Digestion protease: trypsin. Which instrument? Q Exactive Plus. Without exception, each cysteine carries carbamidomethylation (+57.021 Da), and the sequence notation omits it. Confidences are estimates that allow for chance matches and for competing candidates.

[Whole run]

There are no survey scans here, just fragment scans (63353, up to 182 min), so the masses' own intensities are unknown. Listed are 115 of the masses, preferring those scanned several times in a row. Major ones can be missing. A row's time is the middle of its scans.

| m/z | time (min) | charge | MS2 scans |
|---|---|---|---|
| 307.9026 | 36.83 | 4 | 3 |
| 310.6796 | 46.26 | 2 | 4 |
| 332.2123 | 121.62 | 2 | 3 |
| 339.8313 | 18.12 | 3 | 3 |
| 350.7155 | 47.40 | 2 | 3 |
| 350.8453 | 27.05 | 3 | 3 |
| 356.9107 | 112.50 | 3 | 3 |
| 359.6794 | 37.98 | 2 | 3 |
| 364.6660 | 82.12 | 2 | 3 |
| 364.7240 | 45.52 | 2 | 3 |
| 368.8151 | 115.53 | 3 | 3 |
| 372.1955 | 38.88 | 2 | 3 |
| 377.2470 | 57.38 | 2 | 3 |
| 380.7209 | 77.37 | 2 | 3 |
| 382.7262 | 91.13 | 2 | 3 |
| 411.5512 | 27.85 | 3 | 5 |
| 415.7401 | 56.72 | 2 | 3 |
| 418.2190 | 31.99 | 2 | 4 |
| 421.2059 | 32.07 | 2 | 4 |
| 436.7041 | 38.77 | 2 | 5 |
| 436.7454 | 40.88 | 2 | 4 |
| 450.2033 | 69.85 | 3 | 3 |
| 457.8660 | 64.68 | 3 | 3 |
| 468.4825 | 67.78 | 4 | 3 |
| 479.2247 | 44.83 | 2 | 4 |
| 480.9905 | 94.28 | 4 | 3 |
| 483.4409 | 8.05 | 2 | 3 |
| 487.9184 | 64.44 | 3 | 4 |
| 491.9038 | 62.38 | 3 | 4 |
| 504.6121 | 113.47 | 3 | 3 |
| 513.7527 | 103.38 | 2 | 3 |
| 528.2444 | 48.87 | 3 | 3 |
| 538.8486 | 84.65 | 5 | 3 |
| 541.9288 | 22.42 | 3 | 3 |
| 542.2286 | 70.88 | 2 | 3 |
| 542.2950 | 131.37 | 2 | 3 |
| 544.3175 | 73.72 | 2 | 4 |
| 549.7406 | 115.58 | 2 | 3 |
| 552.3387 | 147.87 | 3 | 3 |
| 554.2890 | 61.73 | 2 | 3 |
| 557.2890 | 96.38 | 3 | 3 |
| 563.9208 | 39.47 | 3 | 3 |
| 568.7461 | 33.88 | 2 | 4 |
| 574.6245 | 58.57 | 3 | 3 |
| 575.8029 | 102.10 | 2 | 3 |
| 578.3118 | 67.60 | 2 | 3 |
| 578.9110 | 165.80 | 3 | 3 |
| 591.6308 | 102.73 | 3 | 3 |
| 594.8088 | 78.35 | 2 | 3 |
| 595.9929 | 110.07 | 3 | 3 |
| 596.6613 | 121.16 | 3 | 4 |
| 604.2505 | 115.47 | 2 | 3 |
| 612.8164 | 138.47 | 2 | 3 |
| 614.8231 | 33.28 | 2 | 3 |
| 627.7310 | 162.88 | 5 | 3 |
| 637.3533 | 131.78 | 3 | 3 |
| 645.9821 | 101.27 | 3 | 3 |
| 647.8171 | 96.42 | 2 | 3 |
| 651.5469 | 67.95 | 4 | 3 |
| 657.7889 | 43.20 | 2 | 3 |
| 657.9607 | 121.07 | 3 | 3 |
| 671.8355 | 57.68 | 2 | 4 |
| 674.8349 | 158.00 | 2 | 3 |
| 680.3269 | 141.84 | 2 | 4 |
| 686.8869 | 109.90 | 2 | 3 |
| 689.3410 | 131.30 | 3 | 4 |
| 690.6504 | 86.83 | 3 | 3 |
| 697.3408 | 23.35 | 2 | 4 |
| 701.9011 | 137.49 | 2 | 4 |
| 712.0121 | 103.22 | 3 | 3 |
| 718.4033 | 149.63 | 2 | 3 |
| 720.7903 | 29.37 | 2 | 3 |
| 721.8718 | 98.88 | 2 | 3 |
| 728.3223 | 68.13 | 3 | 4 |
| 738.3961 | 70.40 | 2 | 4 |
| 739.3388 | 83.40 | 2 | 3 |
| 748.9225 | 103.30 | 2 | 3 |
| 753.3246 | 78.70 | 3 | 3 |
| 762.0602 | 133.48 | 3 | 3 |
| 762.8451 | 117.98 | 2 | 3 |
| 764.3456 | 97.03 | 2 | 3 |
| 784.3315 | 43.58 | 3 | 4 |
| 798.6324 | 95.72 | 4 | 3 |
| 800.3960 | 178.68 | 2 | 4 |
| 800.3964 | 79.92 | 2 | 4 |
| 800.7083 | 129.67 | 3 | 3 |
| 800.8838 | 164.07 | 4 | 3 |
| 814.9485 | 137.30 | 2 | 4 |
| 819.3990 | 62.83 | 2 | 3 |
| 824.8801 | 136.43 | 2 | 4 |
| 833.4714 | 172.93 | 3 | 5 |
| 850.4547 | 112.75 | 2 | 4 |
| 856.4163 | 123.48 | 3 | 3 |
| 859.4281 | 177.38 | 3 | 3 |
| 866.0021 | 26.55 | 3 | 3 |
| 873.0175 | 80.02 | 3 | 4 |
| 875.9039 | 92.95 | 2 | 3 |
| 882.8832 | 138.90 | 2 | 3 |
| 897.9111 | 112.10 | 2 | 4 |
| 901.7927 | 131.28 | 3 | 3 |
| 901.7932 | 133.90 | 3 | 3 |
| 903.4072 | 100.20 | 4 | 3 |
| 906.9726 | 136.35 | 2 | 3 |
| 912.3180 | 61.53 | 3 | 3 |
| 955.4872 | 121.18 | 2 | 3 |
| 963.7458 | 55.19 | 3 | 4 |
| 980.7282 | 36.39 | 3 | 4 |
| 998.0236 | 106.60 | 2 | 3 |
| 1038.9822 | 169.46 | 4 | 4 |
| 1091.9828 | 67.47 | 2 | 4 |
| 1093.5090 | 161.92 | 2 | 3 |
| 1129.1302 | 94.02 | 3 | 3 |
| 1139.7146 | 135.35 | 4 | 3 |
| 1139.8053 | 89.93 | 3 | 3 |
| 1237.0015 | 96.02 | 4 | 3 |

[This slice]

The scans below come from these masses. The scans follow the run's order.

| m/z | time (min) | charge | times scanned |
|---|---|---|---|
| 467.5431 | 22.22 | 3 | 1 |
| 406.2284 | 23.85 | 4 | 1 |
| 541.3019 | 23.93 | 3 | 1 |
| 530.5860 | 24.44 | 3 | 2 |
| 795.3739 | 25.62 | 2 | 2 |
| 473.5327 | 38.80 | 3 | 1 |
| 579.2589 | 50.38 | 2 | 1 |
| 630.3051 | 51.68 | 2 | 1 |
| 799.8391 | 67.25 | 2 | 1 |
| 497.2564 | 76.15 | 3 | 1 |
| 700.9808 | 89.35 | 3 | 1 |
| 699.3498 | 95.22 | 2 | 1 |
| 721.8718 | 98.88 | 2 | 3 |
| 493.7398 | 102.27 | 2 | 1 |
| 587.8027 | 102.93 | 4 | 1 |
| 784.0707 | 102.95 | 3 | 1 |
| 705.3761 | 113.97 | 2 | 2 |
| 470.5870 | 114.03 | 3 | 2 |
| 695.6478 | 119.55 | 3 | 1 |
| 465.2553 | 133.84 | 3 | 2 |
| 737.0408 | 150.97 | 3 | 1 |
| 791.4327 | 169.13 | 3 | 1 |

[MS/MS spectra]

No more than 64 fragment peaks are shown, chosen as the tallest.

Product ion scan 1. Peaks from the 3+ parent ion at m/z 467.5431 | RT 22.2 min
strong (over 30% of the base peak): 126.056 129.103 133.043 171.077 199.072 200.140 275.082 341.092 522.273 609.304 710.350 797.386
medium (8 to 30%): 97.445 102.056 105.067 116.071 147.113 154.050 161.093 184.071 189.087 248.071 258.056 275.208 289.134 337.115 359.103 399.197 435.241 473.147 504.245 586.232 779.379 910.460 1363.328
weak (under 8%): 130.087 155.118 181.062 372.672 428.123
Plausible peptides:
- ESCNLSTSSCKK 0.99
Peak identities: 797.39 (y_7), 133.04 (immonium C(cam)), 710.35 (y_6), 609.30 (y_5), 275.08 (int(CN)), 129.10 (y_1-H2O), 522.27 (y_4), 199.07 (b_2-H2O), 189.09 (a_2), 102.06 (a_1), 275.21 (y_2), 248.07 (int(SC)), 473.15 (b_4-H2O), 289.13 (int(CK)), 359.10 (b_3-H2O), 147.11 (y_1), 504.25 (y_9-NH3++), 435.24 (y_3), 910.46 (y_8), 586.23 (b_5-H2O), 779.38 (y_7-H2O), 399.20 (y_7++), 130.09 (y_1-NH3)

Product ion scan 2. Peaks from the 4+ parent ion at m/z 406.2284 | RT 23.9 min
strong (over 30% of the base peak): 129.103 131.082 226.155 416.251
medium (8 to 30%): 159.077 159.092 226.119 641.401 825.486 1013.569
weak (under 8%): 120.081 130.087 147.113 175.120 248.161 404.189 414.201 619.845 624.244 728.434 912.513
Plausible peptides:
- SAPKPQTSPSPKPATK 0.99
Peak identities: 129.10 (y_1-H2O), 131.08 (a_2), 226.16 (int(PK)), 416.25 (y_4), 226.12 (int(PQ)), 159.08 (b_2), 1013.57 (y_10), 825.49 (y_8), 641.40 (y_6), 130.09 (y_1-NH3), 147.11 (y_1), 619.85 (y_12++), 728.43 (y_7), 248.16 (y_2), 912.51 (y_9), 414.20 (int(PQTS))

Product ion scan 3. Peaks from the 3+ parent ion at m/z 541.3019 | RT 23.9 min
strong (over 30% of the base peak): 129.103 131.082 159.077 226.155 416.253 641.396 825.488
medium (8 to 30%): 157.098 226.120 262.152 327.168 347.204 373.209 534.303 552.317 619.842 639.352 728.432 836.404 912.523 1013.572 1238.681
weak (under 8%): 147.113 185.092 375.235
Same neutral mass as scan 2, at another charge and at about the same time. The peaks in common include that scan's y_1, y_4, y_6, y_7, y_8, y_9, y_10 and y_12++.
Plausible peptides:
- SAPKPQTSPSPKPATK 0.99
Peak identities: 131.08 (a_2), 226.16 (int(PK)), 129.10 (y_1-H2O), 416.25 (y_4), 641.40 (y_6), 825.49 (y_8), 159.08 (b_2), 639.35 (int(PKPQTS)), 1238.68 (y_12), 728.43 (y_7), 226.12 (int(PQ)), 619.84 (y_12++), 1013.57 (y_10), 912.52 (y_9), 552.32 (int(PKPQT)), 157.10 (int(SP-CO)), 327.17 (int(PQT)), 185.09 (int(SP)), 147.11 (y_1)

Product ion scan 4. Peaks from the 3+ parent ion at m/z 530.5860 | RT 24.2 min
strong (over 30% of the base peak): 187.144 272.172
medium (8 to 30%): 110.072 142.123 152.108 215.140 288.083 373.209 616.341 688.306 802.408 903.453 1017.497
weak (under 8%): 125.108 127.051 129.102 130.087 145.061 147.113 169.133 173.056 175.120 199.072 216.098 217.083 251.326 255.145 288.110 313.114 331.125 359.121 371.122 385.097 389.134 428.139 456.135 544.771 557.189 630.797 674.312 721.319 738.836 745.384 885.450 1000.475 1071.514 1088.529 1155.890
Plausible peptides:
- LTDGDANTGESRPEK 0.99
Peak identities: 187.14 (a_2), 802.41 (y_7), 903.45 (y_8), 616.34 (y_5), 1017.50 (y_9), 215.14 (b_2), 288.08 (int(DGD)), 688.31 (y_13++), 373.21 (y_3), 745.38 (y_6), 147.11 (y_1), 1000.48 (y_9-NH3), 173.06 (int(DG)), 129.10 (y_1-H2O), 216.10 (int(NT)), 544.77 (y_10++), 130.09 (y_1-NH3), 738.84 (y_14++), 1088.53 (y_10), 630.80 (y_12++), 1071.51 (y_10-NH3), 885.45 (y_8-H2O), 359.12 (int(DGDA)), 389.13 (int(TDGD)), 217.08 (int(TD)), 199.07 (int(TD-H2O)), 145.06 (int(DG-CO))

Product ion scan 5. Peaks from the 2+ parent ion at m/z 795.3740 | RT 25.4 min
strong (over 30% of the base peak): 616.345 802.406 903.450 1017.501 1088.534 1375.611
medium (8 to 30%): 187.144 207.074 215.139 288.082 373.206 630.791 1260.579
Same neutral mass as scan 4, at another charge. The peaks in common include scan 4's b_2, y_3, y_5, y_7, y_8, y_9, y_10 and y_12++.
Plausible peptides:
- LTDGDANTGESRPEK 0.99
Peak identities: 903.45 (y_8), 1017.50 (y_9), 802.41 (y_7), 1088.53 (y_10), 1375.61 (y_13), 616.35 (y_5), 1260.58 (y_12), 630.79 (y_12++), 373.21 (y_3), 187.14 (a_2), 288.08 (int(DGD)), 215.14 (b_2)

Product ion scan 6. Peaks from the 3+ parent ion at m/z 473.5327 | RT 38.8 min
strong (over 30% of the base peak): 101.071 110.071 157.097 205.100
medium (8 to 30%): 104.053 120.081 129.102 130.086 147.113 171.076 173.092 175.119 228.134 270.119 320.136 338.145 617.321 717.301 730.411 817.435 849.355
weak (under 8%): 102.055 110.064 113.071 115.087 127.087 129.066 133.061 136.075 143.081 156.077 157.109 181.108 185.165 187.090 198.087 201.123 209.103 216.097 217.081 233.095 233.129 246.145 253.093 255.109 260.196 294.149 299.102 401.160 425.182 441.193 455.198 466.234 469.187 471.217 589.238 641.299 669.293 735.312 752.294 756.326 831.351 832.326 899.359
Plausible peptides:
- TMEAHPYSTMHN 0.99
Peak identities: 110.07 (immonium H), 205.10 (a_2), 849.36 (y_7), 270.12 (y_2), 338.15 (int(EAH)), 320.14 (int(EAH-H2O)), 717.30 (int(PYSTMH)), 104.05 (immonium M), 832.33 (y_7-NH3), 589.24 (y_5), 233.10 (b_2), 253.09 (y_2-NH3), 752.29 (y_6), 133.06 (y_1), 102.06 (immonium E), 136.08 (immonium Y), 831.35 (y_7-H2O), 899.36 (b_8-H2O), 401.16 (y_3), 469.19 (int(MEAH)), 425.18 (y_7++)

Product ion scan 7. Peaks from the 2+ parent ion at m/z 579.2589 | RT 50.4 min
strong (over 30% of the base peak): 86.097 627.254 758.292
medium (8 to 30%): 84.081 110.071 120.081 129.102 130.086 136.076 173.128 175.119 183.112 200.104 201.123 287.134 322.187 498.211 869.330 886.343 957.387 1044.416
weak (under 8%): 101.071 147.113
Plausible peptides:
- ISAQMEYCR 0.99
Peak identities: 86.10 (immonium L/I), 758.29 (y_5), 627.25 (y_4), 1044.42 (y_8), 136.08 (immonium Y), 498.21 (y_3), 173.13 (a_2), 957.39 (y_7), 886.34 (y_6), 201.12 (b_2), 183.11 (b_2-H2O), 287.13 (int(SAQ)), 869.33 (y_6-NH3), 200.10 (int(AQ)), 175.12 (y_1), 101.07 (immonium Q)

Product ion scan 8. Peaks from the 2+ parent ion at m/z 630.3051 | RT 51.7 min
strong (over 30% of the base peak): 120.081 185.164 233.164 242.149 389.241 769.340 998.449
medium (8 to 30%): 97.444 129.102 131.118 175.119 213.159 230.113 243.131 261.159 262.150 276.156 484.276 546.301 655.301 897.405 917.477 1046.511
Plausible peptides:
- FITQNTYESR with an M+1 precursor 0.90
Peak identities: 233.16 (a_2), 120.08 (immonium F), 998.45 (y_8), 769.34 (y_6), 175.12 (y_1), 655.30 (y_5), 261.16 (b_2), 262.15 (y_2), 897.41 (y_7), 230.11 (int(TQ))

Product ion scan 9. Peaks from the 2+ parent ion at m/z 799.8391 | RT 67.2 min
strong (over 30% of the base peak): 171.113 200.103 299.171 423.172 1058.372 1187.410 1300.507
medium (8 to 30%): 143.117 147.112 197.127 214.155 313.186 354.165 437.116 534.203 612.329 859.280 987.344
Plausible peptides:
- VAQLEAQCQEPCK with a potassium ion in place of a proton (+37.956 Da); the site is not settled 0.90
Peak identities: 299.17 (b_3), 1187.41 (y_9), 1058.37 (y_8), 200.10 (int(AQ)), 1300.51 (y_10), 171.11 (b_2), 859.28 (y_6), 987.34 (y_7), 143.12 (a_2), 147.11 (y_1), 313.19 (int(AQL)), 612.33 (b_6)

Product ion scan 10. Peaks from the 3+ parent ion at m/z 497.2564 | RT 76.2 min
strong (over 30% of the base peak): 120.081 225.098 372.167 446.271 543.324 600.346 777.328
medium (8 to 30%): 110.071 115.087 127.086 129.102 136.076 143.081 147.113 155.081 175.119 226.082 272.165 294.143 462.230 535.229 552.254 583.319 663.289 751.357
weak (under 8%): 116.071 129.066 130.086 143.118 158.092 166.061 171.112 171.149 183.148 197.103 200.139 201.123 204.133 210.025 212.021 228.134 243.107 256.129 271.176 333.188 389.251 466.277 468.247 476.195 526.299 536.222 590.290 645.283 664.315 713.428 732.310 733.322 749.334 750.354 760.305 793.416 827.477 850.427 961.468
Plausible peptides:
- SHFYQNLGPGTIR 0.99
Peak identities: 600.35 (y_6), 543.32 (y_5), 372.17 (b_3), 777.33 (b_6), 225.10 (b_2), 446.27 (y_4), 120.08 (immonium F), 175.12 (y_1), 663.29 (b_5), 136.08 (immonium Y), 535.23 (b_4), 110.07 (immonium H), 272.17 (y_5++), 583.32 (y_6-NH3), 155.08 (int(GP)), 127.09 (int(GP-CO)), 228.13 (int(NL)), 468.25 (y_12+++), 256.13 (int(PGT)), 271.18 (y_2-NH3), 526.30 (y_5-NH3), 389.25 (y_3), 158.09 (y_1-NH3), 143.12 (int(LG-CO)), 171.11 (int(LG)), 713.43 (y_7), 243.11 (int(QN)), 197.10 (a_2), 827.48 (y_8), 760.31 (b_6-NH3), 200.14 (int(NL-CO)), 645.28 (b_5-H2O), 749.33 (a_6)

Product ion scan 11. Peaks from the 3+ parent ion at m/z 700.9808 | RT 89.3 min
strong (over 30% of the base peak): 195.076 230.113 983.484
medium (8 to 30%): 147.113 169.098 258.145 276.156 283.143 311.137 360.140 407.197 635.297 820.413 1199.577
Plausible peptides:
- TQYFQSM[+15.9949]TDYGKDLMEK 0.99
Peak identities: 230.11 (b_2), 983.48 (y_8), 283.14 (int(YF-CO)), 1199.58 (y_10), 820.41 (y_7), 276.16 (y_2), 147.11 (y_1), 311.14 (int(YF)), 635.30 (y_5), 407.20 (y_3), 258.15 (y_2-H2O)

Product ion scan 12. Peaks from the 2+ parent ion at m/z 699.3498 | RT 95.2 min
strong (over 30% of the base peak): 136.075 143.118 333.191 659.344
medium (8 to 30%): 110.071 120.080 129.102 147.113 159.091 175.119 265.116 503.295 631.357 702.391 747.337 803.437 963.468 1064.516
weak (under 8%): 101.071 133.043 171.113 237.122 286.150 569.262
Plausible peptides:
- GIYTCTAQGIWK 0.99
Peak identities: 136.08 (immonium Y), 143.12 (a_2), 333.19 (y_2), 129.10 (y_1-H2O), 803.44 (y_7), 963.47 (y_8), 265.12 (int(YT)), 503.30 (y_4), 1064.52 (y_9), 159.09 (immonium W), 702.39 (y_6), 631.36 (y_5), 147.11 (y_1), 171.11 (b_2), 237.12 (int(YT-CO)), 101.07 (immonium Q), 133.04 (immonium C(cam))

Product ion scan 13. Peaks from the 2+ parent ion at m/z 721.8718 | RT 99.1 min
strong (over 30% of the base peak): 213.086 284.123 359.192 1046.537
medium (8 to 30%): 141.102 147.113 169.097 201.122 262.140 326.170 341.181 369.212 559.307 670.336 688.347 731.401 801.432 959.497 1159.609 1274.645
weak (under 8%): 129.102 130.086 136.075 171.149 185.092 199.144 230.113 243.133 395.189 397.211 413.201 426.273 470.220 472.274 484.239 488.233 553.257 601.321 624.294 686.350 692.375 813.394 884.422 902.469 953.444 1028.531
Plausible peptides:
- APDLSGTLESIPDK 0.99
Peak identities: 359.19 (y_3), 213.09 (int(PD)), 284.12 (b_3), 1046.54 (y_10), 141.10 (a_2), 959.50 (y_9), 147.11 (y_1), 369.21 (a_4), 1274.65 (y_12), 262.14 (y_2), 326.17 (int(PDL)), 1159.61 (y_11), 169.10 (b_2), 688.35 (y_6), 341.18 (y_3-H2O), 670.34 (y_6-H2O), 559.31 (y_5), 201.12 (int(LS)), 801.43 (y_7), 397.21 (b_4), 902.47 (y_8), 953.44 (b_10-H2O), 129.10 (y_1-H2O), 484.24 (b_5), 185.09 (int(PD-CO)), 130.09 (y_1-NH3), 884.42 (b_9), 1028.53 (y_10-H2O), 686.35 (y_13++), 472.27 (y_4), 413.20 (int(PDLS)), 470.22 (int(PDLSG)), 243.13 (int(LE)), 624.29 (b_7-H2O)

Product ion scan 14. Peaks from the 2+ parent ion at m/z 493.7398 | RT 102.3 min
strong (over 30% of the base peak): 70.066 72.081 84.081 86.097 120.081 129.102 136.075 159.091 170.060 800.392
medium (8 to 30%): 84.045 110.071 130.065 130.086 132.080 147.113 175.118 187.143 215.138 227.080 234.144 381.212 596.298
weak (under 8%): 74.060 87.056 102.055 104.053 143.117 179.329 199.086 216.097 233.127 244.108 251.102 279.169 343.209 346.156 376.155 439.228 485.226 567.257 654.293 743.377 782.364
Plausible peptides:
- WGFTNFSK 0.99
Peak identities: 159.09 (immonium W), 120.08 (immonium F), 84.08 (immonium K-NH3), 129.10 (y_1-H2O), 800.39 (y_7), 147.11 (y_1), 596.30 (y_5), 234.14 (y_2), 381.21 (y_3), 130.09 (y_1-NH3), 743.38 (y_6), 74.06 (immonium T), 244.11 (b_2), 485.23 (precursor-NH3++), 87.06 (immonium N)

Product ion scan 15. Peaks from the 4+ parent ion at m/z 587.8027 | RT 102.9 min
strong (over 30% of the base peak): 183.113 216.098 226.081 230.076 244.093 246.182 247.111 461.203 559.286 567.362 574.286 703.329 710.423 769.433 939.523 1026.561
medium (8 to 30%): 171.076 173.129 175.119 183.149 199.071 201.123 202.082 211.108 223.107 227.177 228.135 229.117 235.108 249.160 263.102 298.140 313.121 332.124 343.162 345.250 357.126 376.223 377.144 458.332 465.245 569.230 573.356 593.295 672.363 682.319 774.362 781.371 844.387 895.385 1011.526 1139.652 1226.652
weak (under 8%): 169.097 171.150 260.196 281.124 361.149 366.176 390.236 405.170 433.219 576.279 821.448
Plausible peptides:
- INDFKDQFNSLSTQHDIVVK 0.99
Peak identities: 1026.56 (y_9), 246.18 (y_2), 710.42 (y_6), 939.52 (y_8), 844.39 (b_7-NH3), 573.36 (y_5), 458.33 (y_4), 211.11 (b_2-NH3), 377.14 (int(NDF)), 343.16 (b_3), 1139.65 (y_10), 345.25 (y_3), 173.13 (y_3++), 465.25 (int(HDIV)), 228.14 (b_2), 821.45 (y_7-NH3), 366.18 (int(HDI))

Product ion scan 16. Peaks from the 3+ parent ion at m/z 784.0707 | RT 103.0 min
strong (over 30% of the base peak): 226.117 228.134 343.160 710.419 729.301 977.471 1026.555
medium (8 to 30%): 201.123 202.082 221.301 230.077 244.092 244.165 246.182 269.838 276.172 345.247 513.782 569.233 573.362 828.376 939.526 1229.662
Plausible peptides:
- INDFKDQFNSLSTQHDIVVK with an M+2 precursor 0.90
Peak identities: 1026.56 (y_9), 710.42 (y_6), 228.13 (b_2), 343.16 (b_3), 246.18 (y_2), 939.53 (y_8), 345.25 (y_3), 513.78 (y_9++), 201.12 (int(SL)), 244.09 (int(DQ)), 573.36 (y_5), 230.08 (int(ND)), 276.17 (int(FK)), 202.08 (int(NS))

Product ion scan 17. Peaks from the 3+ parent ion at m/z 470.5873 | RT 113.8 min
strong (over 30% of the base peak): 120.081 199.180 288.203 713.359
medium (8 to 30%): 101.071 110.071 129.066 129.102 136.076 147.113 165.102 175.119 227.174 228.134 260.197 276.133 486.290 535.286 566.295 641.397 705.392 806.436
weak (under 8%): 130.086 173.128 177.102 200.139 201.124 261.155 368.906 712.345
Plausible peptides:
- GAFQSLTGLQM[+15.9949]LK 0.99
Peak identities: 120.08 (immonium F), 101.07 (a_2), 705.39 (y_6), 276.13 (b_3), 641.40 (y_6-CH4SO), 129.10 (y_1-H2O), 147.11 (y_1), 535.29 (y_4), 129.07 (b_2), 260.20 (y_2), 806.44 (y_7), 130.09 (y_1-NH3), 173.13 (int(SL-CO)), 201.12 (int(SL))

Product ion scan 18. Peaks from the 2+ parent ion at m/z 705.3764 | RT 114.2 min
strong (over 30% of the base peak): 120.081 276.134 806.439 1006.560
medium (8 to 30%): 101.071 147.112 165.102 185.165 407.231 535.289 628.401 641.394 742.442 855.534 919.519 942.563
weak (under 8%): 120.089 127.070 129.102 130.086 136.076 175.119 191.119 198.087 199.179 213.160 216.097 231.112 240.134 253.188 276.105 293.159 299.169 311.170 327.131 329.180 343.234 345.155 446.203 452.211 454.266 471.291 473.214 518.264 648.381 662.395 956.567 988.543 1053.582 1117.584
The same neutral mass as scan 17, at another charge and at about the same time. Recurring here: scan 17's b_3, y_1, y_4 and y_7.
Plausible peptides:
- GAFQSLTGLQM[+15.9949]LK 0.99
Peak identities: 120.08 (immonium F), 276.13 (b_3), 806.44 (y_7), 1006.56 (y_9), 942.56 (y_9-CH4SO), 742.44 (y_7-CH4SO), 919.52 (y_8), 535.29 (y_4), 407.23 (y_3), 101.07 (a_2), 641.39 (y_6-CH4SO), 147.11 (y_1), 988.54 (y_9-H2O), 129.10 (y_1-H2O), 130.09 (y_1-NH3), 1117.58 (y_10-NH3), 216.10 (int(QS)), 311.17 (int(QSL-H2O)), 299.17 (int(GLQ)), 648.38 (y_5), 518.26 (y_4-NH3), 198.09 (int(QS-H2O)), 473.21 (b_5-H2O), 343.23 (y_3-CH4SO), 471.29 (y_4-CH4SO), 446.20 (int(GLQM[+15.9949])), 329.18 (int(QSL))

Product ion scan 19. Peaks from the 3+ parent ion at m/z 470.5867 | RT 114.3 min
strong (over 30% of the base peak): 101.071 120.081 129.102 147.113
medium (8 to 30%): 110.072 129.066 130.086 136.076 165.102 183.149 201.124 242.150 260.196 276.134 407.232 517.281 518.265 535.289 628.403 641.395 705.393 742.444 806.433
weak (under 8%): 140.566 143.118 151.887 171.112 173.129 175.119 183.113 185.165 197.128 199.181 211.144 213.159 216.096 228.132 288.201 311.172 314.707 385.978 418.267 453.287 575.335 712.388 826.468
The same neutral mass as scan 18, at another charge and at about the same time. Recurring here: scan 18's b_3, y_1, y_3 and y_4.
Plausible peptides:
- GAFQSLTGLQM[+15.9949]LK 0.99
Peak identities: 120.08 (immonium F), 129.10 (y_1-H2O), 101.07 (a_2), 147.11 (y_1), 705.39 (y_6), 130.09 (y_1-NH3), 641.40 (y_6-CH4SO), 276.13 (b_3), 535.29 (y_4), 518.27 (y_4-NH3), 260.20 (y_2), 129.07 (b_2), 742.44 (y_7-CH4SO), 201.12 (int(SL)), 517.28 (y_4-H2O), 242.15 (int(LQ)), 407.23 (y_3), 171.11 (int(GL)), 173.13 (int(SL-CO)), 183.11 (int(SL-H2O)), 143.12 (int(GL-CO)), 216.10 (int(QS))

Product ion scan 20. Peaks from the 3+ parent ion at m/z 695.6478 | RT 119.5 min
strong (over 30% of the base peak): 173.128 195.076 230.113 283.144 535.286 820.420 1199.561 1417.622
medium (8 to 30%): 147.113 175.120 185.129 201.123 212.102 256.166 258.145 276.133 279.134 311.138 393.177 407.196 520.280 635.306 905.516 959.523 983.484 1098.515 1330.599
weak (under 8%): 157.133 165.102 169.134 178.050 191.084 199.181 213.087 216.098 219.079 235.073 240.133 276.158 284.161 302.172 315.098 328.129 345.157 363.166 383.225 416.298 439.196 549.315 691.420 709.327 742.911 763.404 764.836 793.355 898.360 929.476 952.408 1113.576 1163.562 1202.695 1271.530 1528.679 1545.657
Compared with scan 11, this peptide measures about 16.00 Da lighter. The peaks in common include that scan's b_2, y_1, y_2, y_3, y_5, y_7, y_8 and y_10.
Plausible peptides:
- TQYFQSMTDYGKDLMEK 0.99
Peak identities: 230.11 (b_2), 283.14 (int(YF-CO)), 1199.56 (y_10), 1417.62 (y_12), 820.42 (y_7), 983.48 (y_8), 1098.52 (y_9), 147.11 (y_1), 520.28 (y_4), 258.15 (y_2-H2O), 212.10 (b_2-H2O), 276.13 (int(FQ)), 1330.60 (y_11), 311.14 (int(YF)), 635.31 (y_5), 393.18 (b_3), 407.20 (y_3), 276.16 (y_2), 363.17 (int(FQS)), 345.16 (int(FQS-H2O)), 1528.68 (y_13-NH3), 216.10 (int(QS)), 213.09 (b_2-NH3), 191.08 (int(SM-CO)), 439.20 (int(QYF)), 764.84 (y_13-NH3++), 709.33 (y_12++), 219.08 (int(SM)), 763.40 (y_6)

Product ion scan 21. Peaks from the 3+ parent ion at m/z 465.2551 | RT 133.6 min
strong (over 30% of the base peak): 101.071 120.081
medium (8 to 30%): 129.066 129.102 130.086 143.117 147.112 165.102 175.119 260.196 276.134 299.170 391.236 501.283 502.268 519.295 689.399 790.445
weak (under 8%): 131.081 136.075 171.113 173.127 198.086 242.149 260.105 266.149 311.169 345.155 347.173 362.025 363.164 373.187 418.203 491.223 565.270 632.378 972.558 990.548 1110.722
Against scan 18, the neutral mass is about 15.99 Da lighter. Recurring here: scan 18's b_3 and y_1. Moved by the same mass: that scan's y_3 to 391.24, y_4 to 519.30, y_5 to 632.38, y_7 to 790.45.
Plausible peptides:
- GAFQSLTGLQMLK 0.98
Peak identities: 120.08 (immonium F), 101.07 (a_2), 276.13 (b_3), 689.40 (y_6), 790.45 (y_7), 519.30 (y_4), 147.11 (y_1), 129.07 (b_2), 299.17 (int(GLQ)), 143.12 (int(GL-CO)), 260.20 (y_2), 391.24 (y_3), 130.09 (y_1-NH3), 502.27 (y_4-NH3), 129.10 (y_1-H2O), 501.28 (y_4-H2O), 363.16 (int(FQS)), 242.15 (int(LQ)), 972.56 (y_9-H2O), 491.22 (b_5), 632.38 (y_5), 260.11 (int(QM)), 345.16 (int(FQS-H2O)), 171.11 (int(GL)), 347.17 (int(AFQ)), 373.19 (int(LQM))

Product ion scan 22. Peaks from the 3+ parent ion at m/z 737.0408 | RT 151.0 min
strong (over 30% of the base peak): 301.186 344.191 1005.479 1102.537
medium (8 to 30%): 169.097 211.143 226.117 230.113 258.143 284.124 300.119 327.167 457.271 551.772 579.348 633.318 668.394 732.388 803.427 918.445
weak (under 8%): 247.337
Plausible peptides:
- PLLSSVAFEYPSDAVEEVTR 0.90
Peak identities: 1102.54 (y_10), 1005.48 (y_9), 633.32 (y_5), 803.43 (y_7), 732.39 (y_6), 668.39 (b_7), 211.14 (b_2), 918.45 (y_8), 551.77 (y_10++), 579.35 (b_6-H2O), 300.12 (int(PSD)), 258.14 (int(SVA))

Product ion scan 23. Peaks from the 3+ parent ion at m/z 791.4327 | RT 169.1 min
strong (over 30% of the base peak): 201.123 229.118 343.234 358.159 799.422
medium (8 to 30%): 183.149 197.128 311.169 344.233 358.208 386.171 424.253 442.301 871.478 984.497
Plausible peptides:
- DIEVLEGMPLFAELSGNLVPVK with an M+2 precursor 0.60
- something else 0.40
Peak identities: 343.23 (y_3), 201.12 (a_2), 358.16 (b_3), 229.12 (b_2), 799.42 (y_15-NH3++), 442.30 (y_4), 424.25 (int(NLVP)), 197.13 (int(VP))

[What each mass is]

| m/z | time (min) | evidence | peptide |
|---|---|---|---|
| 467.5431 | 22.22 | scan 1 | ESCNLSTSSCKK |
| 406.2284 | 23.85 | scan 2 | SAPKPQTSPSPKPATK |
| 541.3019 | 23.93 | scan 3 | SAPKPQTSPSPKPATK |
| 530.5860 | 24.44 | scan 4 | LTDGDANTGESRPEK |
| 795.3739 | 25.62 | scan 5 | LTDGDANTGESRPEK |
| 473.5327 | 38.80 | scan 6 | TMEAHPYSTMHN |
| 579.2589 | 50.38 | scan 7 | ISAQMEYCR |
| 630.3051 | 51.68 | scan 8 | FITQNTYESR with an M+1 precursor |
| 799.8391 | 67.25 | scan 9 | VAQLEAQCQEPCK with a potassium ion in place of a proton (+37.956 Da); the site is not settled |
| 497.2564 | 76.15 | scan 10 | SHFYQNLGPGTIR |
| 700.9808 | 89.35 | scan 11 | TQYFQSM[+15.9949]TDYGKDLMEK |
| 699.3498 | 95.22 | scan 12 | GIYTCTAQGIWK |
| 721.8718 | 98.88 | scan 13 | APDLSGTLESIPDK |
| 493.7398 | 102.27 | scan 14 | WGFTNFSK |
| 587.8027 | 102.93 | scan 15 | INDFKDQFNSLSTQHDIVVK |
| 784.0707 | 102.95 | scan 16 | INDFKDQFNSLSTQHDIVVK with an M+2 precursor |
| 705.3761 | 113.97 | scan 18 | GAFQSLTGLQM[+15.9949]LK |
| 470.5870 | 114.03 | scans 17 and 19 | GAFQSLTGLQM[+15.9949]LK |
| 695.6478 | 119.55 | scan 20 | TQYFQSMTDYGKDLMEK |
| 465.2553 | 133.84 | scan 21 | GAFQSLTGLQMLK |
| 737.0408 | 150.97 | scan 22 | PLLSSVAFEYPSDAVEEVTR |
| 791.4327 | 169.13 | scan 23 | DIEVLEGMPLFAELSGNLVPVK with an M+2 precursor (uncertain) |